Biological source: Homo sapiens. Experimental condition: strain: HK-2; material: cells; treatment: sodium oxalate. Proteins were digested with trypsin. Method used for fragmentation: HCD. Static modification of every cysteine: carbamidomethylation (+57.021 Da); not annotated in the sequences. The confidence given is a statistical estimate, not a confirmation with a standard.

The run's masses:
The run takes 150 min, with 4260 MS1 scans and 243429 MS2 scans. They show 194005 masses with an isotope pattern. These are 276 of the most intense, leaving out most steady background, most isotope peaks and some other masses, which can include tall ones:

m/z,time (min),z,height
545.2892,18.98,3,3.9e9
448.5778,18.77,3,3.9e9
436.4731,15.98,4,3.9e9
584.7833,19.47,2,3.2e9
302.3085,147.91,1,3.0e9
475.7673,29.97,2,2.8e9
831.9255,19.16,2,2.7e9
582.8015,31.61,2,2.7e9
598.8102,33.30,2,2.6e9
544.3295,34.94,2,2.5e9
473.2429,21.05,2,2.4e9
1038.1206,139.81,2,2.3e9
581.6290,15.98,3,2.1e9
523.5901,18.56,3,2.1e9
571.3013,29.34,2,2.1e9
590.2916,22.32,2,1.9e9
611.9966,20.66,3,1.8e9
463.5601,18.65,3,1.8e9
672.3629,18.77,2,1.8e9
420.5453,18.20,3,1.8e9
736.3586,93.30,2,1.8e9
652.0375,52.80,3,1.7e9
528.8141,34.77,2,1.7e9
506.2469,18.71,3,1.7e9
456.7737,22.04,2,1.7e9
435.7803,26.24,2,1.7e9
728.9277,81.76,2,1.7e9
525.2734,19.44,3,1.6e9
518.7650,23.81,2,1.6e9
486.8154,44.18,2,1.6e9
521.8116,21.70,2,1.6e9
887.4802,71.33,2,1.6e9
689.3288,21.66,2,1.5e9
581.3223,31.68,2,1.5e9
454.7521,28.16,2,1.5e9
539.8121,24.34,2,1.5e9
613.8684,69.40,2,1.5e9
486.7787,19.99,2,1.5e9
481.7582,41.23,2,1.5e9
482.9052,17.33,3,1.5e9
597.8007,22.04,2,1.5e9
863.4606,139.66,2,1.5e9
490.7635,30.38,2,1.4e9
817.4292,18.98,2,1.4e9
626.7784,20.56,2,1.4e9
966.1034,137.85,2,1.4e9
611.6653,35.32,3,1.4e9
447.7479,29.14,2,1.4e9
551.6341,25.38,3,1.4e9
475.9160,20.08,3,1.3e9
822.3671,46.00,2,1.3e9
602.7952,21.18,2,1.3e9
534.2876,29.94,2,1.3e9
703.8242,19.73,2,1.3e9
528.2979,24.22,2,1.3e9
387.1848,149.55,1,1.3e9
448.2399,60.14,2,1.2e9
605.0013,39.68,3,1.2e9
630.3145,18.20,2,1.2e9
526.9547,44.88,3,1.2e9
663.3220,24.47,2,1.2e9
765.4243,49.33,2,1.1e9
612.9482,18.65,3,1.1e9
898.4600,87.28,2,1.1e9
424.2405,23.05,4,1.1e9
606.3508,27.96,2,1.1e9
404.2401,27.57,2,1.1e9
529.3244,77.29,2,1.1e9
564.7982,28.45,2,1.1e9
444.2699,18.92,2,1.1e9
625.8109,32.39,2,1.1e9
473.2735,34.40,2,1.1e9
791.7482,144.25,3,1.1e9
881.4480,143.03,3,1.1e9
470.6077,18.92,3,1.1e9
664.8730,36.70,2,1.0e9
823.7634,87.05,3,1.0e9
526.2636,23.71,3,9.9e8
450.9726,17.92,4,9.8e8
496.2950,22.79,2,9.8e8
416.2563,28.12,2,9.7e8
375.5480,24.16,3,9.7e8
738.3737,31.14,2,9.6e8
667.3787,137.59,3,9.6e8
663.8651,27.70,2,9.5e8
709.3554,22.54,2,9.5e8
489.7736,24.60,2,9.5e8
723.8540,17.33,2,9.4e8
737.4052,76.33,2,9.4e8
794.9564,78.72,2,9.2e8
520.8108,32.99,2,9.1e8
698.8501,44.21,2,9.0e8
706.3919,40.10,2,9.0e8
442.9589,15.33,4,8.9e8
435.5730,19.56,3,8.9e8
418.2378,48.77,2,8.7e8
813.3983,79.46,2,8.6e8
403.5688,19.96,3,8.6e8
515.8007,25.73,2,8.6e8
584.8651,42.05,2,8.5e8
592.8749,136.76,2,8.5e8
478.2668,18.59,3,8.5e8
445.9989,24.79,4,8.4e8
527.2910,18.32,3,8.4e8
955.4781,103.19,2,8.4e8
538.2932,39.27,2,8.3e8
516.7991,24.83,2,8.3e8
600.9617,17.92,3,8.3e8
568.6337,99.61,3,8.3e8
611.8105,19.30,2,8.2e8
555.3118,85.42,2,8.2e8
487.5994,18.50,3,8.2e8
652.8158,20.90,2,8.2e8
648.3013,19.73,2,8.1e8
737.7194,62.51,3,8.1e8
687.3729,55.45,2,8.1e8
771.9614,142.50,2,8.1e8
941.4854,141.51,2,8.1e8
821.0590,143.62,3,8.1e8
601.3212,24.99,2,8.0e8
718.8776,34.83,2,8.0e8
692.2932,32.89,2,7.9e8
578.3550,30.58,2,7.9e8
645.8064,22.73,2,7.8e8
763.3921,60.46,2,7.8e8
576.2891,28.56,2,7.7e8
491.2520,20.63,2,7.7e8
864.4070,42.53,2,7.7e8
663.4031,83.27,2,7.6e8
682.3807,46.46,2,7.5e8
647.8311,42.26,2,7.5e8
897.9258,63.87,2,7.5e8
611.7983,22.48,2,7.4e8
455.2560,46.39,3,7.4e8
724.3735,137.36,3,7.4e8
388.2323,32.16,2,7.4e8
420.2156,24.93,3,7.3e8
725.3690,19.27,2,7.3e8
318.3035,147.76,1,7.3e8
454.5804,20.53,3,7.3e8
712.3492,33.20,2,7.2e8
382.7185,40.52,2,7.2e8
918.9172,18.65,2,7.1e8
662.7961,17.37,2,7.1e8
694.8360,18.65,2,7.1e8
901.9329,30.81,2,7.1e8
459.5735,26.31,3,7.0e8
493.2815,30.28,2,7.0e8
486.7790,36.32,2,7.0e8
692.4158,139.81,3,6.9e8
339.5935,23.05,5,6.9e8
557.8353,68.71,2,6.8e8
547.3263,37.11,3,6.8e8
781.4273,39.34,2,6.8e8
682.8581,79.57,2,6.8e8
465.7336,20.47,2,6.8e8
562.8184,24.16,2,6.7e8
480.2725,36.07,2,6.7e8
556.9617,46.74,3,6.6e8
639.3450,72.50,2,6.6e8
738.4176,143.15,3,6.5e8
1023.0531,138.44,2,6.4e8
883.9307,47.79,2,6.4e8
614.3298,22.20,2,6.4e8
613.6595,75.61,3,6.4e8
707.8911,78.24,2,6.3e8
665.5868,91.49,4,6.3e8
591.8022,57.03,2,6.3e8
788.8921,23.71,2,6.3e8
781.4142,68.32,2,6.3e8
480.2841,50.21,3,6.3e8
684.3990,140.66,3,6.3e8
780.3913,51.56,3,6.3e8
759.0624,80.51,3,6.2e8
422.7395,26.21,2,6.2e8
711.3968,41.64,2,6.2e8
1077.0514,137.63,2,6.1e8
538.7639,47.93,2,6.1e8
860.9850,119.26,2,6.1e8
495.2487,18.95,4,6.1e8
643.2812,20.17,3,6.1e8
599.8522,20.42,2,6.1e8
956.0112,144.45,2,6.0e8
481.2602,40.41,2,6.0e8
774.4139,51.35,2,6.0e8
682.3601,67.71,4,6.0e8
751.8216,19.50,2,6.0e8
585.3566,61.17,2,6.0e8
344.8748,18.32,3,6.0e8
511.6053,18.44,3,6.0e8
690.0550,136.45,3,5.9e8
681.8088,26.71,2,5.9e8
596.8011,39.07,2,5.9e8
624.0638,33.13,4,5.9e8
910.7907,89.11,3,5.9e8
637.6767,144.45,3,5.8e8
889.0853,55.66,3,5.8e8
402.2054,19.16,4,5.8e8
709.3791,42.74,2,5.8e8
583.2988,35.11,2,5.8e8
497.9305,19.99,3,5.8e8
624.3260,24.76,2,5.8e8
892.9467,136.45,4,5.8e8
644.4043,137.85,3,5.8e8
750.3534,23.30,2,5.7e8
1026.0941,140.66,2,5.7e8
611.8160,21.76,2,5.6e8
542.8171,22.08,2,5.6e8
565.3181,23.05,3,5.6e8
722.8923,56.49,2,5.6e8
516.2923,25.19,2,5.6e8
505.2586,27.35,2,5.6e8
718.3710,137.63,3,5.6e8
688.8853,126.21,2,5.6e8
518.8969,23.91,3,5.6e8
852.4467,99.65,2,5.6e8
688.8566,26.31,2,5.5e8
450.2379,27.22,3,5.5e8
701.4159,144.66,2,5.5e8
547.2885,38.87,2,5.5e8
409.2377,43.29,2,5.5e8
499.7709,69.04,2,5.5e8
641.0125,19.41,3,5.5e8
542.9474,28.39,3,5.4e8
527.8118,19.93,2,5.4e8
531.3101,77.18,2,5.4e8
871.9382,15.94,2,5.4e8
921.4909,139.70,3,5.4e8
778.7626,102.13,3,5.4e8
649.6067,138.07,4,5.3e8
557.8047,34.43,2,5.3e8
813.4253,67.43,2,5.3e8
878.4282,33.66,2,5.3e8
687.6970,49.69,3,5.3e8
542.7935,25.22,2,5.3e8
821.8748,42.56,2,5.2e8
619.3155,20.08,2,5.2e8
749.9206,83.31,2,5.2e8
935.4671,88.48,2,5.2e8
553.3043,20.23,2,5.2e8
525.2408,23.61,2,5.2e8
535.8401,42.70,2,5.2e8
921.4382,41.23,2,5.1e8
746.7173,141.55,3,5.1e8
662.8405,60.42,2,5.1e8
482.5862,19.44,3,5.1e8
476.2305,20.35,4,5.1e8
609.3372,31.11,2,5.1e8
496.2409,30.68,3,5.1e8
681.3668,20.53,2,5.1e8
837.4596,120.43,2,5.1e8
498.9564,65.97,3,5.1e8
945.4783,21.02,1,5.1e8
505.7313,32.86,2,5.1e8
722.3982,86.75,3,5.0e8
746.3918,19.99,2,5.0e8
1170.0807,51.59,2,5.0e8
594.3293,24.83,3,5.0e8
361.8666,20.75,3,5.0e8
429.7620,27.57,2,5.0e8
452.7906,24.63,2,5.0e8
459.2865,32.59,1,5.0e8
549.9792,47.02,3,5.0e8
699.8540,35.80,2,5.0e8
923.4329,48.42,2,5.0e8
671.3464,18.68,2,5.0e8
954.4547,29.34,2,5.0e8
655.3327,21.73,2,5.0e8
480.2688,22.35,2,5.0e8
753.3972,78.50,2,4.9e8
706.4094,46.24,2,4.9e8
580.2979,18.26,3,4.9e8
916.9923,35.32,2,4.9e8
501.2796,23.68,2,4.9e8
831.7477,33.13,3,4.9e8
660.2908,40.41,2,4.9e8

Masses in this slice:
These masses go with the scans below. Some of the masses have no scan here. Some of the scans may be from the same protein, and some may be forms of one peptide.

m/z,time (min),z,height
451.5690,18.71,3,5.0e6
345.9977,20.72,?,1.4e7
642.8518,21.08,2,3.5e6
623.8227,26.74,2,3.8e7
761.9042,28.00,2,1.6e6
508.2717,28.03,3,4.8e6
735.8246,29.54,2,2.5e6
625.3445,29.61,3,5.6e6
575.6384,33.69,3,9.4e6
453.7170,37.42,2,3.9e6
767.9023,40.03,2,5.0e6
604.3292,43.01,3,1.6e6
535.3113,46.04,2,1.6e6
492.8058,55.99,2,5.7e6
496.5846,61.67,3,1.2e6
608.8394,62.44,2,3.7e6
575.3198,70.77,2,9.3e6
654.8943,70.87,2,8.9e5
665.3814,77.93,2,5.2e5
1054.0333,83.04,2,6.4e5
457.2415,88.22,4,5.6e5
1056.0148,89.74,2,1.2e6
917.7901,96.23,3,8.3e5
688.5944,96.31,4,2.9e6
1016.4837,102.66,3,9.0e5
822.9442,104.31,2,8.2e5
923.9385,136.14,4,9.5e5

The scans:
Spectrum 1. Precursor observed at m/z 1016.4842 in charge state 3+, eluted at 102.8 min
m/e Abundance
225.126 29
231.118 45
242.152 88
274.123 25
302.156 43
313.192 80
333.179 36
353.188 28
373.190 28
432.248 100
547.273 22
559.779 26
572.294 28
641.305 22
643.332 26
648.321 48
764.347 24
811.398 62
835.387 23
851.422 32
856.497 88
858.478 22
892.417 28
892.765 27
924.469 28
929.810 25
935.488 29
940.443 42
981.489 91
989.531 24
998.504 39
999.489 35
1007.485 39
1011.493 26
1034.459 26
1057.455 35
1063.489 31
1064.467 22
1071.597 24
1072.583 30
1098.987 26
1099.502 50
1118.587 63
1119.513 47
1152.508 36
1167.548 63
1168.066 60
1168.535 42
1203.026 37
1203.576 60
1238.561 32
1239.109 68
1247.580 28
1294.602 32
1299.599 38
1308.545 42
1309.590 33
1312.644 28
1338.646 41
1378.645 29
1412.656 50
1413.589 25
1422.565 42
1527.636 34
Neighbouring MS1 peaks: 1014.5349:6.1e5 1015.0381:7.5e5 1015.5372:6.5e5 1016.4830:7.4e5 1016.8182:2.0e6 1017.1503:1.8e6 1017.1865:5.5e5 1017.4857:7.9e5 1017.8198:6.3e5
Proposed sequence: VMAAAQAAHADDFIQEMEHGIYTDVGEK - very strong
Source protein: Antigen peptide transporter 2 (TAP2, Q03519)
Fragment assignments: b2 = 231.12, int(MAA) = 274.12, b3 = 302.16, y3 = 333.18, b4 = 373.19, y4 = 432.25, y5 = 547.27, y10++ = 559.78, b6 = 572.29, b7 = 643.33, y6 = 648.32, y7 = 811.40, b16++ = 835.39, b9 = 851.42, y8 = 924.47, y9 = 981.49, y18++ = 1063.49, y19++ = 1098.99, b12 = 1152.51, y21++ = 1203.03, y22++ = 1238.56, y11 = 1247.58, b13 = 1299.60, y12 = 1378.65, b14 = 1412.66

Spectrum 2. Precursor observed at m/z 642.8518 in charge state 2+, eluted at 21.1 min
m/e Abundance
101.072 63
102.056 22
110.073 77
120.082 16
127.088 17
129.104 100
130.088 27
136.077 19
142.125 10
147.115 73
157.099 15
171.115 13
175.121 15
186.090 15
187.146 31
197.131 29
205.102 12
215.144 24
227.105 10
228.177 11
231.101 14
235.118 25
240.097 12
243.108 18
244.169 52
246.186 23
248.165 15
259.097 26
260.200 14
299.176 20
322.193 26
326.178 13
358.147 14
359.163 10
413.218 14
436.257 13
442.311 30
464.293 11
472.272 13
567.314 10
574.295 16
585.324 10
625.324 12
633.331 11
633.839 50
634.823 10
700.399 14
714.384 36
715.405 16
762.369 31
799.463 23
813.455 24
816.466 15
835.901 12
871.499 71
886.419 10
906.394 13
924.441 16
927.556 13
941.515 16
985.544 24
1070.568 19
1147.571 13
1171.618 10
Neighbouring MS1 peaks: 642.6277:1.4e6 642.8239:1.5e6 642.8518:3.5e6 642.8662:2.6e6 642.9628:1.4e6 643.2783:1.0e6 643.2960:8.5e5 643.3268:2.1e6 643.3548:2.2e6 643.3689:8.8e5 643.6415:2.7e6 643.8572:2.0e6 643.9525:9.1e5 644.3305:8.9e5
Proposed sequence: LTEQVNQDLPK - very strong
Source protein: Phosphoenolpyruvate carboxykinase [GTP], mitochondrial (PCK2, Q16822)
Fragment assignments: Imm-Q = 101.07, Imm-E = 102.06, y1-H2O = 129.10, y1-NH3 = 130.09, y1 = 147.12, a2 = 187.15, b2-H2O = 197.13, b2 = 215.14, y2 = 244.17, b3-H2O = 326.18, int(TEQ) = 359.16, y4 = 472.27, precursor-H2O++ = 633.84, y6 = 714.38, y7 = 813.46, y8 = 941.52, y9 = 1070.57, y10 = 1171.62

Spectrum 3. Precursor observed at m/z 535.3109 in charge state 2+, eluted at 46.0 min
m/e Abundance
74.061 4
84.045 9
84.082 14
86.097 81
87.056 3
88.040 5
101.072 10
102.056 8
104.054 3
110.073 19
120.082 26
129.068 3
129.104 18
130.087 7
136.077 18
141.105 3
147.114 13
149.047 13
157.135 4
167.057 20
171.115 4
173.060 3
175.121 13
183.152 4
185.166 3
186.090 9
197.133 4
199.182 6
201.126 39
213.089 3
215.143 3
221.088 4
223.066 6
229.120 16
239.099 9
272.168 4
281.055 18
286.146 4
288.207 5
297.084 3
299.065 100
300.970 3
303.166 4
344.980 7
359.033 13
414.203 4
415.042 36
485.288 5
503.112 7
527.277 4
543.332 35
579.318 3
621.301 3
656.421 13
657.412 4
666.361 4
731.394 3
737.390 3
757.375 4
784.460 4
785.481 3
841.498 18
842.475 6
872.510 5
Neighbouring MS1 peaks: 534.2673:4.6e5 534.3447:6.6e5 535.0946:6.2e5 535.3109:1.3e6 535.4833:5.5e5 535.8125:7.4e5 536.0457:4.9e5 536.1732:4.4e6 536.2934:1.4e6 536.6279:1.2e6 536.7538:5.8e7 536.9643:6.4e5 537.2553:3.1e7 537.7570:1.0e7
Proposed sequence: DLGQLPTGIR - very strong
Source protein: Phosphoenolpyruvate carboxykinase [GTP], mitochondrial (PCK2, Q16822)
Fragment assignments: Imm-T = 74.06, Imm-Q-NH3 = 84.05, Imm-L/I = 86.10, a1 = 88.04, Imm-Q = 101.07, y1 = 175.12, a2 = 201.13, b2 = 229.12, y5++ = 272.17, b3 = 286.15, y2 = 288.21, b4 = 414.20, y5 = 543.33, y6 = 656.42, y8 = 841.50

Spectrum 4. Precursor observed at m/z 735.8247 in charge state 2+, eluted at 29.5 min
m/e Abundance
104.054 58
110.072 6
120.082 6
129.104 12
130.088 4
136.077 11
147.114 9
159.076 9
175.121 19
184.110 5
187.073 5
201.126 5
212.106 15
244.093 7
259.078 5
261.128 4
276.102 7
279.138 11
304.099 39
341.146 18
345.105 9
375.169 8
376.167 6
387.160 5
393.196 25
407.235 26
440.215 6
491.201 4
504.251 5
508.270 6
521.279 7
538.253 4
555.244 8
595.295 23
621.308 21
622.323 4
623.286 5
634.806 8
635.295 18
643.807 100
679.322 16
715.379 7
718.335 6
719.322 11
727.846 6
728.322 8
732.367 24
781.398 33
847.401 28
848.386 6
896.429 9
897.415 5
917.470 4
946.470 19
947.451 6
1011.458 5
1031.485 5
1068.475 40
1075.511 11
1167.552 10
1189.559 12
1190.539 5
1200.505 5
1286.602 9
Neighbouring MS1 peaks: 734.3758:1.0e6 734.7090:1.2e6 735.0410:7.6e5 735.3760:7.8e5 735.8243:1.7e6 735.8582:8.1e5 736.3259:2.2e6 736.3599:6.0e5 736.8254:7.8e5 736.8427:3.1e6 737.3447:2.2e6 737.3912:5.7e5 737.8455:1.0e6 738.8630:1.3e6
Proposed sequence: DGMVGDDPYNPYK - very strong
Source protein: Protein-lysine 6-oxidase (LOX, P28300)
Fragment assignments: Imm-M = 104.05, y1-H2O = 129.10, y1-NH3 = 130.09, Imm-Y = 136.08, y1 = 147.11, a3 = 276.10, b3 = 304.10, int(PYN) = 375.17, y3 = 407.24, y4-NH3 = 504.25, y4 = 521.28, int(PYNPY) = 635.30, y6 = 781.40, y7 = 896.43, y8 = 1011.46, y9 = 1068.48, y10 = 1167.55

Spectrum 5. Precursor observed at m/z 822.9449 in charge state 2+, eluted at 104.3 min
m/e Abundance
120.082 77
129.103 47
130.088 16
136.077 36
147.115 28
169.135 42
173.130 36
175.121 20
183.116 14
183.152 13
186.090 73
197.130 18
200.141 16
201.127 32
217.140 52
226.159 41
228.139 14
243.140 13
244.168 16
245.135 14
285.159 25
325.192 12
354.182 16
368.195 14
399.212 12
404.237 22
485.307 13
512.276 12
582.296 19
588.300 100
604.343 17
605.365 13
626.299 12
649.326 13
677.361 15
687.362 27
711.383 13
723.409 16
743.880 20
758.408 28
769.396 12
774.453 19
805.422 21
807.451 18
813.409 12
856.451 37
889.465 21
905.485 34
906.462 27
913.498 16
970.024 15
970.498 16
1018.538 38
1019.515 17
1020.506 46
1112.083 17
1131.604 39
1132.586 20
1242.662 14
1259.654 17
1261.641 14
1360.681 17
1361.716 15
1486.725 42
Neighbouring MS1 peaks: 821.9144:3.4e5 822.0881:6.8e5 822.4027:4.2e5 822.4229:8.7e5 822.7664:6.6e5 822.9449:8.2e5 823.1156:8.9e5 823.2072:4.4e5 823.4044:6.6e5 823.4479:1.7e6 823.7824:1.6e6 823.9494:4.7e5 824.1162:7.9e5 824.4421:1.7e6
Proposed sequence: ANVTQIEDAVSLWAK - very strong
Source protein: Splicing factor 3A subunit 3 (SF3A3, Q12874)
Fragment assignments: y1-H2O = 129.10, y1-NH3 = 130.09, y1 = 147.12, b2 = 186.09, y2-H2O = 200.14, y2-NH3 = 201.13, b3 = 285.16, b4-H2O = 368.20, y3 = 404.24, y5 = 604.34, y7 = 774.45, y8 = 889.47, y9 = 1018.54, y10 = 1131.60, y11-NH3 = 1242.66, y11 = 1259.65

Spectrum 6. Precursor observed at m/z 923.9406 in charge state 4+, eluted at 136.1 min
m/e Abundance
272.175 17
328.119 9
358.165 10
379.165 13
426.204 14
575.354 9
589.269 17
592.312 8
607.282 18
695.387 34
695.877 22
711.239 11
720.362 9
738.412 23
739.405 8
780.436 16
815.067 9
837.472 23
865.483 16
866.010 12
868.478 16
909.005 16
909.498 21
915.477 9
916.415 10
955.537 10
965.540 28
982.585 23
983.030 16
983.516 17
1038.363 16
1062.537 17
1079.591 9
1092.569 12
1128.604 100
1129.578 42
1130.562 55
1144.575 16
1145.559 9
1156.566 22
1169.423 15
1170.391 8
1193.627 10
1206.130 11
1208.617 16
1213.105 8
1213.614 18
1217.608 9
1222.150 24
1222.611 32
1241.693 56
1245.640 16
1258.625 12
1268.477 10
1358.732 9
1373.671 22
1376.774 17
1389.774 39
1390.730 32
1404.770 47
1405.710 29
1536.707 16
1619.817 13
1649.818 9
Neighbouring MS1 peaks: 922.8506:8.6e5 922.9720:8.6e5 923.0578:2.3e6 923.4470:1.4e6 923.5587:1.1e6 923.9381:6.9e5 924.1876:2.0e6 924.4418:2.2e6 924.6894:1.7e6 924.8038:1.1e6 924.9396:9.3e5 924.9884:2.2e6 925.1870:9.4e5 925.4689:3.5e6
Proposed sequence: CYSNDAPDDMVLGMCFSGLGIPVTHSPLFHQAR - strong
Source protein: Beta-1,3-glucosyltransferase (B3GLCT, Q6Y288)
Fragment assignments: b6 = 711.24, y14++ = 780.44, y16++ = 865.48, y7 = 868.48, y17++ = 909.01, b9 = 1038.36, y19++ = 1062.54, y9 = 1092.57, y21++ = 1156.57, y10 = 1193.63, y22++ = 1213.11, y22++ isotope = 1213.61, b11 = 1268.48

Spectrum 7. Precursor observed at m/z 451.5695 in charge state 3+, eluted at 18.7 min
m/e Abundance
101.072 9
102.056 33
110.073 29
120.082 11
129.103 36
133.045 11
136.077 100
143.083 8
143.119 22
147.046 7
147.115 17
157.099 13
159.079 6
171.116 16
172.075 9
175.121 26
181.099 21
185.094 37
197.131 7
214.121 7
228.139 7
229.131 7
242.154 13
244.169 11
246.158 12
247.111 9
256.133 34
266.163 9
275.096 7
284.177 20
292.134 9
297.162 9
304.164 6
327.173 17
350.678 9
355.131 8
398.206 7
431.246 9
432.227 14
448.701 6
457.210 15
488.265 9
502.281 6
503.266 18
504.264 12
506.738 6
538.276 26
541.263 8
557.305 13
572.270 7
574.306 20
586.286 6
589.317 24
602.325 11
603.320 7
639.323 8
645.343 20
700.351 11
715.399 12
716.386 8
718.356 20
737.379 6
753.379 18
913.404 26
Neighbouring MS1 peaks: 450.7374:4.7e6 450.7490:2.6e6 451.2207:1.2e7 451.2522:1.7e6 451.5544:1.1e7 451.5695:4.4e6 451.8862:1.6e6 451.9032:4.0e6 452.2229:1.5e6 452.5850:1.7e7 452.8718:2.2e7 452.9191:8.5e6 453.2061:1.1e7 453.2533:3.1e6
Proposed sequence: VGLAVCNTPHER - very strong
Source protein: NADH dehydrogenase [ubiquinone] 1 alpha subcomplex subunit 5 (NDUFA5, Q16718)
Fragment assignments: Imm-E = 102.06, Imm-H = 110.07, a2 = 129.10, Imm-C(cam) = 133.05, b2 = 157.10, y1 = 175.12, y2 = 304.16, y7-NH3++ = 448.70, y7++ = 457.21, y8++ = 506.74, y4 = 538.28, y5 = 639.32, y6 = 753.38, y7 = 913.40

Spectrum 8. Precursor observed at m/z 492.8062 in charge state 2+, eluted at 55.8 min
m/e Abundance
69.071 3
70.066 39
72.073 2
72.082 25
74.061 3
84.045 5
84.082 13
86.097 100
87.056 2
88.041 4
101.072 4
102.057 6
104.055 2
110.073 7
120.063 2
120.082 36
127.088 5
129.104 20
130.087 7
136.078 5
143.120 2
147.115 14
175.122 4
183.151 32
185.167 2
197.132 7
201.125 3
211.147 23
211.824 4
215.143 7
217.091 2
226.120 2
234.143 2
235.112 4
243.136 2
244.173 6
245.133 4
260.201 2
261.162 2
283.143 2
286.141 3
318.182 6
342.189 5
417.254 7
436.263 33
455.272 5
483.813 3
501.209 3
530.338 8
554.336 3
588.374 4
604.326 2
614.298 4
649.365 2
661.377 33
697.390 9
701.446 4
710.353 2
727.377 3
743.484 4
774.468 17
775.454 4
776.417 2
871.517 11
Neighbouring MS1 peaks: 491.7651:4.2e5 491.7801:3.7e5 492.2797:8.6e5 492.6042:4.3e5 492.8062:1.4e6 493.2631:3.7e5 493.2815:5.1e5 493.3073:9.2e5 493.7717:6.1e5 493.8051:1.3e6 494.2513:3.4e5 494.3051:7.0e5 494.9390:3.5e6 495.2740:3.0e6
Proposed sequence: IPIMLVGNK - very strong
Source protein: GTP-binding protein Rheb (RHEB, Q15382) (or a close relative)
Fragment assignments: Imm-P = 70.07, Imm-V = 72.08, Imm-K-NH3 = 84.08, Imm-L/I = 86.10, Imm-N = 87.06, Imm-M = 104.06, y1-H2O = 129.10, y1-NH3 = 130.09, y1 = 147.12, a2 = 183.15, b2 = 211.15, int(IM) = 245.13, y2 = 261.16, y3 = 318.18, int(PIM) = 342.19, y4 = 417.25, y8++ = 436.26, b4 = 455.27, y5 = 530.34, y6 = 661.38, y7 = 774.47, y8 = 871.52

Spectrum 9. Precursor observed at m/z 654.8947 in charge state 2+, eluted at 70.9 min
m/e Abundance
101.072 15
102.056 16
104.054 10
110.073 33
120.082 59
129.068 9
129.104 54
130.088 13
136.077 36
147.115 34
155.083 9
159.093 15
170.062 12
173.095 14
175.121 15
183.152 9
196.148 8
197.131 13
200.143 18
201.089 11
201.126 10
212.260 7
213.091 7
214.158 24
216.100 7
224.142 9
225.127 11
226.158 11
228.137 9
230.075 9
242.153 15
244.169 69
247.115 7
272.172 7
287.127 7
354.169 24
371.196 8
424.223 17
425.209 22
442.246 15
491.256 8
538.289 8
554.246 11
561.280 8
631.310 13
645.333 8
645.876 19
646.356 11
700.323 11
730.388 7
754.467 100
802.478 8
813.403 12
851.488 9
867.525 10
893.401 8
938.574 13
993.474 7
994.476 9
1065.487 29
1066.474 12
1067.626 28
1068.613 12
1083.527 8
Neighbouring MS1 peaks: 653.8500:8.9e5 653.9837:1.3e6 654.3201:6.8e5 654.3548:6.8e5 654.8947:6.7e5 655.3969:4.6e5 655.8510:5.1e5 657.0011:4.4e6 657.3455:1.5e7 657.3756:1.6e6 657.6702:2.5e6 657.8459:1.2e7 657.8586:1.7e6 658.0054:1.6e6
Proposed sequence: QIEAIPLALQGR - strong
Source protein: Probable ATP-dependent RNA helicase DDX47 (DDX47, Q9H0S4)
Fragment assignments: a1 = 101.07, Imm-E = 102.06, y1 = 175.12, a2 = 214.16, b2-H2O = 224.14, b2-NH3 = 225.13, b2 = 242.15, b3-NH3 = 354.17, b3 = 371.20, b4-H2O = 424.22, b4-NH3 = 425.21, b5-NH3 = 538.29, precursor-H2O++ = 645.88, y7 = 754.47, y9 = 938.57, y10 = 1067.63

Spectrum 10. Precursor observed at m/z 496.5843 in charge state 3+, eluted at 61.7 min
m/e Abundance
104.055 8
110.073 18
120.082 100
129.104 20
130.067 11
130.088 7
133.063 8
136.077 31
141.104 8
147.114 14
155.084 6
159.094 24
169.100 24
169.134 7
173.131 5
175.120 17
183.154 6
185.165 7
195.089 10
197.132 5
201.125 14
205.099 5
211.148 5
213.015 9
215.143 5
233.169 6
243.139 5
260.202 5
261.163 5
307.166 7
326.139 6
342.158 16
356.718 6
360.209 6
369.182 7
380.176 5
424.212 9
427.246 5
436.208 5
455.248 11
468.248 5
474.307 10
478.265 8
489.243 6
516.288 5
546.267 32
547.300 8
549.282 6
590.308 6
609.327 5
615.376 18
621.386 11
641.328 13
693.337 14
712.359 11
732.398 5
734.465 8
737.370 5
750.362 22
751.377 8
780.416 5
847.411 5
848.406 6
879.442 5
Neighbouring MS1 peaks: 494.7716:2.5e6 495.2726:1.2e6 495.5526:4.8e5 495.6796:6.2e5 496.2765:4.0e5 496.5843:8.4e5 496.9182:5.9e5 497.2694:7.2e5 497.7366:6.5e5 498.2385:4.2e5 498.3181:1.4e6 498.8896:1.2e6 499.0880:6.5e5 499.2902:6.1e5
Proposed sequence: GHFLWPGFGENAR - very strong
Source protein: Phosphoenolpyruvate carboxykinase [GTP], mitochondrial (PCK2, Q16822)
Fragment assignments: Imm-H = 110.07, Imm-F = 120.08, int(PG) = 155.08, Imm-W = 159.09, y1 = 175.12, b2 = 195.09, int(GF) = 205.10, int(FL-CO) = 233.17, int(FL) = 261.16, b3 = 342.16, y8++ = 424.21, a4 = 427.25, b4 = 455.25, y4 = 489.24, y5 = 546.27, b5 = 641.33, y6 = 693.34, y7 = 750.36, y8 = 847.41

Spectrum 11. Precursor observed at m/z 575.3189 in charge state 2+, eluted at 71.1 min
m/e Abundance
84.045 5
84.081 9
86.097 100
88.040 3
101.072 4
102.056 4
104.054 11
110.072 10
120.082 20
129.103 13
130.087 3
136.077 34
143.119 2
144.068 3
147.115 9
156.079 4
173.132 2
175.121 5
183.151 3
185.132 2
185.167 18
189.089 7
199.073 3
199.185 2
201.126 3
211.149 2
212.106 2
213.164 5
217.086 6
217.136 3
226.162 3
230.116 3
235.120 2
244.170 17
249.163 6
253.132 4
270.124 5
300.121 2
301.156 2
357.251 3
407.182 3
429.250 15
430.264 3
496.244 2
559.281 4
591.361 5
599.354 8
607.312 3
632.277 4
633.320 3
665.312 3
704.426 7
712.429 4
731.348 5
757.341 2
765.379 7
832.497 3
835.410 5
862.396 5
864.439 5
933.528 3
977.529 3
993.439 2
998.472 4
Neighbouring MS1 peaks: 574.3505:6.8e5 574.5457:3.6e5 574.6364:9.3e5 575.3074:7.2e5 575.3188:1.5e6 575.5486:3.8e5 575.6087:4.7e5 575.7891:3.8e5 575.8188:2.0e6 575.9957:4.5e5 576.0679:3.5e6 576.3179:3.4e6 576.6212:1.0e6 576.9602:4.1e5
Proposed sequence: DTTQLFSLPK - very strong
Source protein: Phosphoenolpyruvate carboxykinase [GTP], mitochondrial (PCK2, Q16822)
Fragment assignments: Imm-Q-NH3 = 84.05, Imm-K-NH3 = 84.08, Imm-L/I = 86.10, a1 = 88.04, Imm-Q = 101.07, Imm-F = 120.08, y1-H2O = 129.10, y1-NH3 = 130.09, y1 = 147.12, int(SL-CO) = 173.13, a2 = 189.09, b2-H2O = 199.07, int(SL) = 201.13, int(TQ-H2O) = 212.11, b2 = 217.09, int(TQ) = 230.12, y2 = 244.17, b3-H2O = 300.12, y3 = 357.25, b5 = 559.28, y5 = 591.36, y6 = 704.43, y7 = 832.50, y8 = 933.53

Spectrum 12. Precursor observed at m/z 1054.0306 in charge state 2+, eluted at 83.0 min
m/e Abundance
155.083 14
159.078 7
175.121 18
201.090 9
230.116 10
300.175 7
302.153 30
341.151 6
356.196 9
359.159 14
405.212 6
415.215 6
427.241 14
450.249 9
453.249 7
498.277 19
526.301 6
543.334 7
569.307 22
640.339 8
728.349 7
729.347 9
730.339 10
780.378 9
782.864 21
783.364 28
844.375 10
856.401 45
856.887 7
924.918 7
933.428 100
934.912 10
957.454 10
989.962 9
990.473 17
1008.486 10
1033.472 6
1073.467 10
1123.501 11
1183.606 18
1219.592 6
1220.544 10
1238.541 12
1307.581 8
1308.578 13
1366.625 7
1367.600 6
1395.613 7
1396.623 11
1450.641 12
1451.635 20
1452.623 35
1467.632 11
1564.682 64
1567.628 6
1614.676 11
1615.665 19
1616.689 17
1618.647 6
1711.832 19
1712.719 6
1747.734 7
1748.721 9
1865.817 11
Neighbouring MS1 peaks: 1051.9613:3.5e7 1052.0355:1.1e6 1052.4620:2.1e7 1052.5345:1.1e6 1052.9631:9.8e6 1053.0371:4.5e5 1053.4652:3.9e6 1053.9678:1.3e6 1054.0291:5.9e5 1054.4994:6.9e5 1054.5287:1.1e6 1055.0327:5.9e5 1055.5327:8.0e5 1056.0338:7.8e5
Proposed sequence: KLPGFPTQDDEVMMLTER - very strong
Source protein: Probable ATP-dependent RNA helicase DDX47 (DDX47, Q9H0S4)
Fragment assignments: int(PG) = 155.08, y1 = 175.12, int(TQ) = 230.12, int(PGF) = 302.15, y3 = 405.21, b5-NH3 = 526.30, b5 = 543.33, y6 = 780.38, y13++ = 782.86, y13++ isotope = 783.36, y14++ = 856.40, y16-NH3++ = 924.92, y16++ = 933.43, y17++ = 989.96, y8-H2O = 990.47, y8 = 1008.49, y9 = 1123.50, y10-H2O = 1220.54, y10 = 1238.54, y11 = 1366.63, y12-NH3 = 1450.64, y12-NH3 isotope = 1451.64, y12 = 1467.63, y13 = 1564.68, y16 = 1865.82

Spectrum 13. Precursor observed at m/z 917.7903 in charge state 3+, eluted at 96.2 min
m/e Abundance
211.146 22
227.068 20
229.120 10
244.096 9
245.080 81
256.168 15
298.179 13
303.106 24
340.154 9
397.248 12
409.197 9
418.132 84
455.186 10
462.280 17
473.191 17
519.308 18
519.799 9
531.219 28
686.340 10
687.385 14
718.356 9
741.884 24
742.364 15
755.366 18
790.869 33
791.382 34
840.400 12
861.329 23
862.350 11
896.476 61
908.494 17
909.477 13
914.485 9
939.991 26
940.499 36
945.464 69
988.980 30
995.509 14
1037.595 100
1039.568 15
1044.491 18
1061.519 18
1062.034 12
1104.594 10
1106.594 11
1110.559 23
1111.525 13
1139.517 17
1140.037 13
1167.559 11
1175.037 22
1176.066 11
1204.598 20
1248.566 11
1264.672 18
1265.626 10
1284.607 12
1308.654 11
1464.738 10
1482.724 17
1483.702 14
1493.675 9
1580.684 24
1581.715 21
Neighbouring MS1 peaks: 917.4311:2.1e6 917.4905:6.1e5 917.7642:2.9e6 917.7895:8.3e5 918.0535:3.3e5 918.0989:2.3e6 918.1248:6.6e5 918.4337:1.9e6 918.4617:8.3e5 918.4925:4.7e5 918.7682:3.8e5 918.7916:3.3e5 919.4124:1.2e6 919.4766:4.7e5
Proposed sequence: LAAFADALEFADEEKESPVEFTGHK - strong
Source protein: Polynucleotide 5'-hydroxyl-kinase NOL9 (NOL9, Q5SY16)
Fragment assignments: b3 = 256.17, y6 = 718.36, y8-H2O = 896.48, y8 = 914.49, y20++ = 1139.52, y21++ = 1175.04, y22++ = 1248.57, b14 = 1493.68

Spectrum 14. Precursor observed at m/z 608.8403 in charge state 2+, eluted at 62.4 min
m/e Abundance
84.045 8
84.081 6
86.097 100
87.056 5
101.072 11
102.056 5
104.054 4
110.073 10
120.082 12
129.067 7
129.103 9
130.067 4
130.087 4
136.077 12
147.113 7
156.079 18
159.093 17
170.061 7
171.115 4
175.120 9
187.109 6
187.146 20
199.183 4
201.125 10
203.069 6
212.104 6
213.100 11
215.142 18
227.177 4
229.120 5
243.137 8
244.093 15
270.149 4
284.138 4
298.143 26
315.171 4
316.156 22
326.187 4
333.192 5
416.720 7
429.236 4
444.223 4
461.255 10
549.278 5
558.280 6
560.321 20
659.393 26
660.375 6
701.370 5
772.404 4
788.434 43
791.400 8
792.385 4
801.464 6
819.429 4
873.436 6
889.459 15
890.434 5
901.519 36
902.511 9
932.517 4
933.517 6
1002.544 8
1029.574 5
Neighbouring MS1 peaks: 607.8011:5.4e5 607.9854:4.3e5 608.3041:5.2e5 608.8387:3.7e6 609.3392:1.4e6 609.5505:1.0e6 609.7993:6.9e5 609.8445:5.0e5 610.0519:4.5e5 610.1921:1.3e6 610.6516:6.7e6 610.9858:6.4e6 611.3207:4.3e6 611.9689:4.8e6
Proposed sequence: DSILEVVQTGR - very strong
Source protein: Protein PALS2 (PALS2, Q9NZW5)
Fragment assignments: Imm-E-H2O = 84.05, Imm-L/I = 86.10, Imm-Q = 101.07, Imm-E = 102.06, y1 = 175.12, int(IL-CO) = 199.18, int(SI) = 201.13, b2 = 203.07, int(LE-CO) = 215.14, int(IL) = 227.18, int(EV) = 229.12, int(LE) = 243.14, b3-H2O = 298.14, b3 = 316.16, y3 = 333.19, b4 = 429.24, y4-NH3 = 444.22, y4 = 461.26, b5 = 558.28, y5 = 560.32, y6 = 659.39, y7 = 788.43, y8 = 901.52

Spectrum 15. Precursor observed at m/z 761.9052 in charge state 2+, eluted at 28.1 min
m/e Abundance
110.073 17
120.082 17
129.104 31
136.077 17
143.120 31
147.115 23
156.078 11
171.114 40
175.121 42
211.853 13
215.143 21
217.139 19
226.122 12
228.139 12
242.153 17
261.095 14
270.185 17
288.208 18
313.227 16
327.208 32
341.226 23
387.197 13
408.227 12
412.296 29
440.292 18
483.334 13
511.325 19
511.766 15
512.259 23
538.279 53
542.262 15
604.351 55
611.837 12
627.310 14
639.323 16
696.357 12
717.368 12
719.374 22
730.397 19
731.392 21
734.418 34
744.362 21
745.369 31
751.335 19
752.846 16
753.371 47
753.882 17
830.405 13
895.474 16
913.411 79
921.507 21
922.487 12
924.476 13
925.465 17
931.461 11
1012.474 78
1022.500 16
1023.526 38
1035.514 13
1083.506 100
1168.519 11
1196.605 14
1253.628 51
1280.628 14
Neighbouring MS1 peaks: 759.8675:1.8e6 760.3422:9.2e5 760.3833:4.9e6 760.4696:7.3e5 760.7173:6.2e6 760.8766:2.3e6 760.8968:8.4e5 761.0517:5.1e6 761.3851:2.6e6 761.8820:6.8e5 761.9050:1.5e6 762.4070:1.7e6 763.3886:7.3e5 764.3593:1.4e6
Against scan 7, this peptide measures about 170.11 Da heavier. Shared peaks include that scan's y1, y4, y5, y6 and y7. Shifted by that mass, divided by the ion's charge: scan 7's b2 to 327.21 (b4 here), y7++ to 542.26 (y9++ here).
Proposed sequence: GLVGLAVCNTPHER - very strong
Source protein: NADH dehydrogenase [ubiquinone] 1 alpha subcomplex subunit 5 (NDUFA5, Q16718)
Fragment assignments: Imm-H = 110.07, a2 = 143.12, b2 = 171.11, y1 = 175.12, int(GLA) = 242.15, b3 = 270.19, b4 = 327.21, a5 = 412.30, b5 = 440.29, a6 = 483.33, b6 = 511.33, y4 = 538.28, y9++ = 542.26, y11++ = 627.31, y5 = 639.32, y6 = 753.37, y7 = 913.41, y8 = 1012.47, y9 = 1083.51, y10 = 1196.61, y11 = 1253.63

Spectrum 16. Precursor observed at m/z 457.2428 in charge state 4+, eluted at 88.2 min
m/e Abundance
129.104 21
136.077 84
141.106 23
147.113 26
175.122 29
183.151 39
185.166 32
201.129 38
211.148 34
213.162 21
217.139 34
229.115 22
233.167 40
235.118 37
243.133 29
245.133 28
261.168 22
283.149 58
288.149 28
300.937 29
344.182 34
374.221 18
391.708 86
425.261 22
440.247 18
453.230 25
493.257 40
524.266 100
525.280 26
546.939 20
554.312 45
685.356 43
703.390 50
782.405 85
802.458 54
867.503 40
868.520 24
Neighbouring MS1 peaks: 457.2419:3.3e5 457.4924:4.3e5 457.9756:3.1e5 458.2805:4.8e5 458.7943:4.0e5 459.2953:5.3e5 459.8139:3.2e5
Proposed sequence: HPAFAPLYFPMELHR - very strong
Source protein: Heme oxygenase 2 (HMOX2, P30519)
Fragment assignments: Imm-Y = 136.08, y1 = 175.12, int(PL-CO) = 183.15, int(PL) = 211.15, y5+++ = 229.12, b2 = 235.12, int(FP) = 245.13, b3-H2O = 288.15, y6++ = 391.71, y3 = 425.26, b4 = 453.23, b5 = 524.27, y4 = 554.31, y5 = 685.36, y6 = 782.41

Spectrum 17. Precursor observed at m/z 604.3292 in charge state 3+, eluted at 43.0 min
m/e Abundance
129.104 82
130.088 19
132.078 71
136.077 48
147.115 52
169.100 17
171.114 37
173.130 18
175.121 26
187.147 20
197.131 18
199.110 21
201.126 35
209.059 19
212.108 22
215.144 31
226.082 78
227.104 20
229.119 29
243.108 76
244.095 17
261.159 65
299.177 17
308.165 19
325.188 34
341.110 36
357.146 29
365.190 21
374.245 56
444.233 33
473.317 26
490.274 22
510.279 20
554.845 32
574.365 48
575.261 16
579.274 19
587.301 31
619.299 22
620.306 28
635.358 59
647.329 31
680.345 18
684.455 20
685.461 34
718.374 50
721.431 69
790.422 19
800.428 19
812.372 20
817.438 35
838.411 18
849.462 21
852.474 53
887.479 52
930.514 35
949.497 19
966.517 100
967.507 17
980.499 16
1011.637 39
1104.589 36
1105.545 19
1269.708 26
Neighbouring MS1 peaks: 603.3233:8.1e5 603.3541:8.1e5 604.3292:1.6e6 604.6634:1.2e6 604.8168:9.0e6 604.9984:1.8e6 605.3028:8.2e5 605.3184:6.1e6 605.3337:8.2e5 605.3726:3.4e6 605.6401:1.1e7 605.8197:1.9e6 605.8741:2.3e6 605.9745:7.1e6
Proposed sequence: IGQNEPELLVAHAYTR - very strong
Source protein: Heme oxygenase 2 (HMOX2, P30519)
Fragment assignments: Imm-Y = 136.08, b2 = 171.11, y1 = 175.12, b3 = 299.18, y4 = 510.28, y11++ = 635.36, y5 = 647.33, y6 = 718.37, y7 = 817.44, y8 = 930.51, y11 = 1269.71

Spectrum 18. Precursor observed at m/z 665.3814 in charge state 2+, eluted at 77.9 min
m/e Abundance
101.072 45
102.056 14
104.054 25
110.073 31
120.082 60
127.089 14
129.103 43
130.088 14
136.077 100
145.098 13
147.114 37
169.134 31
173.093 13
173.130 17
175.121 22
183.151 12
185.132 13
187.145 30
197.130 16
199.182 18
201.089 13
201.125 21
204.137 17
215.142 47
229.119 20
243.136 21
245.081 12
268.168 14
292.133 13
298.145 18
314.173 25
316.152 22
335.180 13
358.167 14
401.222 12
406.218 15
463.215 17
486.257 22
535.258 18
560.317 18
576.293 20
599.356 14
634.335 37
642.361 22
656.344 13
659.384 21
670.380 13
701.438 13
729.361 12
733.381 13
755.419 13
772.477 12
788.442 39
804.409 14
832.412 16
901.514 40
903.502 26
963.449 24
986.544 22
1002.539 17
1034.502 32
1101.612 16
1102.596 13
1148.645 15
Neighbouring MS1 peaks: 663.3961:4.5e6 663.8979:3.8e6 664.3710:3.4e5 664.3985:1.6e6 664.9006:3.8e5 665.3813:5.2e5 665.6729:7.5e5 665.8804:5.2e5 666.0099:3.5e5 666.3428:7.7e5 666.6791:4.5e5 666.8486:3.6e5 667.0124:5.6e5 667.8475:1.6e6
Relative to scan 14, this peptide measures about 113.08 Da heavier. Shared peaks include that scan's y1, y5, y6 and y8. Shifted by that mass: that scan's b2 to 316.15 (b3 here).
Proposed sequence: IDSILEVVQTGR - very strong
Source protein: Protein PALS2 (PALS2, Q9NZW5)
Fragment assignments: Imm-Q = 101.07, Imm-E = 102.06, y1 = 175.12, a2 = 201.13, b2 = 229.12, b3-H2O = 298.15, b3 = 316.15, y5 = 560.32, y6-NH3 = 642.36, y6 = 659.38, y8 = 901.51

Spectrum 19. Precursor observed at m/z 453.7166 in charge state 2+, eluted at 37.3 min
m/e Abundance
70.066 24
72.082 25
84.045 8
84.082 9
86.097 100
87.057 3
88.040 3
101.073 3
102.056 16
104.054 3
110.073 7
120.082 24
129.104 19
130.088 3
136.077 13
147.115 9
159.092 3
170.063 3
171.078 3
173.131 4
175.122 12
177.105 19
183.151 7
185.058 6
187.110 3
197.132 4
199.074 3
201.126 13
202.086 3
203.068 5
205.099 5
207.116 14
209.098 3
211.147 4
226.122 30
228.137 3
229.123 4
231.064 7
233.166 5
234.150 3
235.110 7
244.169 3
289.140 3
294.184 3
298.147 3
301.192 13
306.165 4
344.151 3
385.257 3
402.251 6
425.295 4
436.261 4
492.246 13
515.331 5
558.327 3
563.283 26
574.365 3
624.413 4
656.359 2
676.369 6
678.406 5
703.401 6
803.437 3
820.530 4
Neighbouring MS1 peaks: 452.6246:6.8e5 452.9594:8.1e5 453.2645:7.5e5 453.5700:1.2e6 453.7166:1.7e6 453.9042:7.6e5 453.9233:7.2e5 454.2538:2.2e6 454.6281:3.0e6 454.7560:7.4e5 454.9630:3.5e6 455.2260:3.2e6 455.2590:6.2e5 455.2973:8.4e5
Proposed sequence: DDIAWMR - very strong
Source protein: Phosphoenolpyruvate carboxykinase [GTP], mitochondrial (PCK2, Q16822)
Fragment assignments: Imm-L/I = 86.10, a1 = 88.04, Imm-M = 104.05, Imm-W = 159.09, y1 = 175.12, a2 = 203.07, b2 = 231.06, y2-NH3 = 289.14, y2 = 306.17, b3 = 344.15, y3 = 492.25, y4 = 563.28, y5 = 676.37

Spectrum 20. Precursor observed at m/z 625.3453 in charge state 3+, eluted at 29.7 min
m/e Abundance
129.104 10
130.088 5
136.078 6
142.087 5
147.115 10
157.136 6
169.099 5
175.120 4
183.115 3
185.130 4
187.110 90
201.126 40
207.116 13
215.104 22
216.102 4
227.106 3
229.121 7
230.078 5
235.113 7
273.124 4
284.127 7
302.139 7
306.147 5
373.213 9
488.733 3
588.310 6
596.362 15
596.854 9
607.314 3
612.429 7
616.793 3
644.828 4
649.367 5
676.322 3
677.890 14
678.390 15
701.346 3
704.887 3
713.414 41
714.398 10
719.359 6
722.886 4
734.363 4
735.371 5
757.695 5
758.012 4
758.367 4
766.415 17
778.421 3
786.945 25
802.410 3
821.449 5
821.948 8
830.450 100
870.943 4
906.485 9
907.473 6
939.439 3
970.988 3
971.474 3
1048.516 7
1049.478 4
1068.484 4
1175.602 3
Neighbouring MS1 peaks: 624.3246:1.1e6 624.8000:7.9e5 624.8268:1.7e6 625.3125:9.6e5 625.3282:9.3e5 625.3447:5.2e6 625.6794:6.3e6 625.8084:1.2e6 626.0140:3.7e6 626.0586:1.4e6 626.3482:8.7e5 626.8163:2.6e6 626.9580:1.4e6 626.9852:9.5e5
Proposed sequence: DVSFAYPNRPDRPVLK - very strong
Source protein: Antigen peptide transporter 2 (TAP2, Q03519)
Fragment assignments: y1-H2O = 129.10, y1-NH3 = 130.09, Imm-Y = 136.08, y1 = 147.12, a2 = 187.11, int(SF-CO) = 207.12, b2 = 215.10, int(SF) = 235.11, b3-H2O = 284.13, b3 = 302.14, int(SFA) = 306.15, y10++ = 596.36, y5 = 612.43, y11++ = 677.89, y11++ isotope = 678.39, b12-NH3++ = 701.35, y12-NH3++ = 704.89, y12++ = 713.41, b13++ = 758.37, y13-NH3++ = 778.42, y13++ = 786.95, y14-H2O++ = 821.45, y14-NH3++ = 821.95, y14++ = 830.45

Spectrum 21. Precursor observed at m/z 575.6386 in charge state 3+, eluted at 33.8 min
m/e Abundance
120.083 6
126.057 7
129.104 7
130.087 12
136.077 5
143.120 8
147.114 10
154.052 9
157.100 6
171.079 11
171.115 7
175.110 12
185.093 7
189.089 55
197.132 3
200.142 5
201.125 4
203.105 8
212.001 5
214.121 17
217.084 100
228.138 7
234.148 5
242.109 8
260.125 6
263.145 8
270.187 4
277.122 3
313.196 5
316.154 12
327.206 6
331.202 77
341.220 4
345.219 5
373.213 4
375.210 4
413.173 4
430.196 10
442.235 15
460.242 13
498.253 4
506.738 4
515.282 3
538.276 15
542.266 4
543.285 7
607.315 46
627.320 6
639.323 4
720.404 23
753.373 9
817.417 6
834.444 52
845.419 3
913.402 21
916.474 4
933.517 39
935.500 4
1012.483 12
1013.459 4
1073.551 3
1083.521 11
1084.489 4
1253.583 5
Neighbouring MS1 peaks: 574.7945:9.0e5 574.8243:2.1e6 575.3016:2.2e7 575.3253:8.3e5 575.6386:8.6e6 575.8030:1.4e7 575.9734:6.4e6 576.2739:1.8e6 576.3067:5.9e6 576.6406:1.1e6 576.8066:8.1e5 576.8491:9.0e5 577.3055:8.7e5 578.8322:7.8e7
Relative to scan 15, this peptide measures about 202.10 Da heavier. The peaks in common include that scan's y4, y5, y6, y7, y8, y9, y9++ and y11++. Moved by the same mass: that scan's b2 to 373.21 (b4 here).
Proposed sequence: TTGLVGLAVCNTPHER - very strong
Source protein: NADH dehydrogenase [ubiquinone] 1 alpha subcomplex subunit 5 (NDUFA5, Q16718)
Fragment assignments: a2 = 175.11, b2-H2O = 185.09, b2 = 203.11, b3-H2O = 242.11, b3 = 260.13, a4 = 345.22, b4 = 373.21, y8++ = 506.74, y4 = 538.28, y9++ = 542.27, y11++ = 627.32, y5 = 639.32, y6 = 753.37, y7 = 913.40, y8 = 1012.48, y9 = 1083.52, y11 = 1253.58

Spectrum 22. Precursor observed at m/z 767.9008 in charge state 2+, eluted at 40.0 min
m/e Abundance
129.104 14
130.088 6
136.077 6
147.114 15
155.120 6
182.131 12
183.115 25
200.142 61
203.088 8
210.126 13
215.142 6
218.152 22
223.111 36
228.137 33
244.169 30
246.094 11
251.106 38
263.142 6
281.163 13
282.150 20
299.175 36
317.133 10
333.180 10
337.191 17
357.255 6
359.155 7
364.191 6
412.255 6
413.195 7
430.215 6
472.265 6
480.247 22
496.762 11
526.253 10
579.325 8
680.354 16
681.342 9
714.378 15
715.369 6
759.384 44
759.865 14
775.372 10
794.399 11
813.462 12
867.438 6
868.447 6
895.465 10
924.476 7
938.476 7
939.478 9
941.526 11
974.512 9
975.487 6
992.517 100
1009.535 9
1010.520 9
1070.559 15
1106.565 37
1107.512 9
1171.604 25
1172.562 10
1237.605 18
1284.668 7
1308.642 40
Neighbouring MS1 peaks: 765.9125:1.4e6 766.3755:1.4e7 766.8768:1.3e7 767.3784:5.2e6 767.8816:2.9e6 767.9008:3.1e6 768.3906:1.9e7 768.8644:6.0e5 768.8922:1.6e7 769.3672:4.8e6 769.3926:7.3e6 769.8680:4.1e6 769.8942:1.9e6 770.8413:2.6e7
Compared with scan 2, the neutral mass is about 250.10 Da heavier. Recurring here: scan 2's y1, y2, y6, y7, y8, y9 and y10.
Proposed sequence: SYLTEQVNQDLPK - very strong
Source protein: Phosphoenolpyruvate carboxykinase [GTP], mitochondrial (PCK2, Q16822)
Fragment assignments: y1-H2O = 129.10, y1-NH3 = 130.09, Imm-Y = 136.08, y1 = 147.11, a2 = 223.11, y2 = 244.17, b2 = 251.11, y3 = 357.26, b3 = 364.19, y6 = 714.38, y12-H2O++ = 715.37, precursor-NH3++ = 759.38, y7 = 813.46, y8-NH3 = 924.48, y8 = 941.53, y9 = 1070.56, y10 = 1171.60

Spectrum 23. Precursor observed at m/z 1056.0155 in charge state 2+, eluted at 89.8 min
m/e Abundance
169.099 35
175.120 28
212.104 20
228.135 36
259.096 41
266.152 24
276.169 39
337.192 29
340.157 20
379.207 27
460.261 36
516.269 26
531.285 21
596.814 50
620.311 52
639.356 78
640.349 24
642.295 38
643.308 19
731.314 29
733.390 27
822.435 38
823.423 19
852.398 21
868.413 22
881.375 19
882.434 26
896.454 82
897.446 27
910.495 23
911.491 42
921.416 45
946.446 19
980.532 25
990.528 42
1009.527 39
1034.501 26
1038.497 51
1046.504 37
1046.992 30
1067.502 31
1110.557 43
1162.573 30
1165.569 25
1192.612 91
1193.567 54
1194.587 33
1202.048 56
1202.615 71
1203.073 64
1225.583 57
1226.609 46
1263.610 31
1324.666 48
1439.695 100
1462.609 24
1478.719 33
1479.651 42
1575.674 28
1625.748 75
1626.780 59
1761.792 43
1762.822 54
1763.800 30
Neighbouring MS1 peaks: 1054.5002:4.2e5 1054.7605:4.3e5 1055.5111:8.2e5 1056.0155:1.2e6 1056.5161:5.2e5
Proposed sequence: EEVQWDVDTIYLTQDTR - very strong
Source protein: F-actin-uncapping protein LRRC16A (CARMIL1, Q5VZK9)
Fragment assignments: y1 = 175.12, b2 = 259.10, y2 = 276.17, b3-H2O = 340.16, y5 = 620.31, y6 = 733.39, y14-H2O++ = 868.41, y7 = 896.45, y8 = 1009.53, precursor-H2O++ = 1046.99, y9 = 1110.56, y10 = 1225.58, y11 = 1324.67, y12 = 1439.70

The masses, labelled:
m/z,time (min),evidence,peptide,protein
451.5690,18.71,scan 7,VGLAVCNTPHER,NDUFA5
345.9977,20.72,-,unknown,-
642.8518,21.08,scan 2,LTEQVNQDLPK,PCK2
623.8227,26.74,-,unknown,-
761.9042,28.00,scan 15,GLVGLAVCNTPHER,NDUFA5
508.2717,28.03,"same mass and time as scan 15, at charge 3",GLVGLAVCNTPHER,NDUFA5
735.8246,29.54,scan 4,DGMVGDDPYNPYK,LOX
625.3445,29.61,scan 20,DVSFAYPNRPDRPVLK,TAP2
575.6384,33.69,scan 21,TTGLVGLAVCNTPHER,NDUFA5
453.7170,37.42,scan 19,DDIAWMR,PCK2
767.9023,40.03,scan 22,SYLTEQVNQDLPK,PCK2
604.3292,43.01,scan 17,IGQNEPELLVAHAYTR,HMOX2
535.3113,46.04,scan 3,DLGQLPTGIR,PCK2
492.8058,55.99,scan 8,IPIMLVGNK,RHEB (or a close relative)
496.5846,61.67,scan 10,GHFLWPGFGENAR,PCK2
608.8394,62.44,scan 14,DSILEVVQTGR,PALS2
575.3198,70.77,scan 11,DTTQLFSLPK,PCK2
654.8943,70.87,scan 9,QIEAIPLALQGR,DDX47
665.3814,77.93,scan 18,IDSILEVVQTGR,PALS2
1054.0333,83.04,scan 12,KLPGFPTQDDEVMMLTER,DDX47
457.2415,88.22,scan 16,HPAFAPLYFPMELHR,HMOX2
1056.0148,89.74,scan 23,EEVQWDVDTIYLTQDTR,CARMIL1
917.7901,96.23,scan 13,LAAFADALEFADEEKESPVEFTGHK,NOL9
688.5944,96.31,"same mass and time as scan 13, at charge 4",LAAFADALEFADEEKESPVEFTGHK,NOL9
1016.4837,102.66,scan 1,VMAAAQAAHADDFIQEMEHGIYTDVGEK,TAP2
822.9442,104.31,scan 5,ANVTQIEDAVSLWAK,SF3A3
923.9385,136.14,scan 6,CYSNDAPDDMVLGMCFSGLGIPVTHSPLFHQAR,B3GLCT

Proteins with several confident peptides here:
- Scans 1 and 20: 2 peptides of Antigen peptide transporter 2 (TAP2, Q03519). These scans cover residues 472-487 and 576-603 of its 686 residues.
- Scans 2, 3, 10, 11, 19 and 22: 6 peptides of Phosphoenolpyruvate carboxykinase [GTP], mitochondrial (PCK2, Q16822). These scans cover residues 36-45, 328-334, 541-553, 591-600 and 612-624 of its 640 residues.
- Scans 7, 15 and 21: 3 peptides of NADH dehydrogenase [ubiquinone] 1 alpha subcomplex subunit 5 (NDUFA5, Q16718). These scans cover residues 8-23 of its 116 residues.
- Scans 9 and 12: 2 peptides of Probable ATP-dependent RNA helicase DDX47 (DDX47, Q9H0S4). These scans cover residues 51-62 and 385-402 of its 455 residues.
- Scans 14 and 18: 2 peptides of Protein PALS2 (PALS2, Q9NZW5). These scans cover residues 419-430 of its 540 residues.
- Scans 16 and 17: 2 peptides of Heme oxygenase 2 (HMOX2, P30519). These scans cover residues 91-105 and 141-156 of its 316 residues.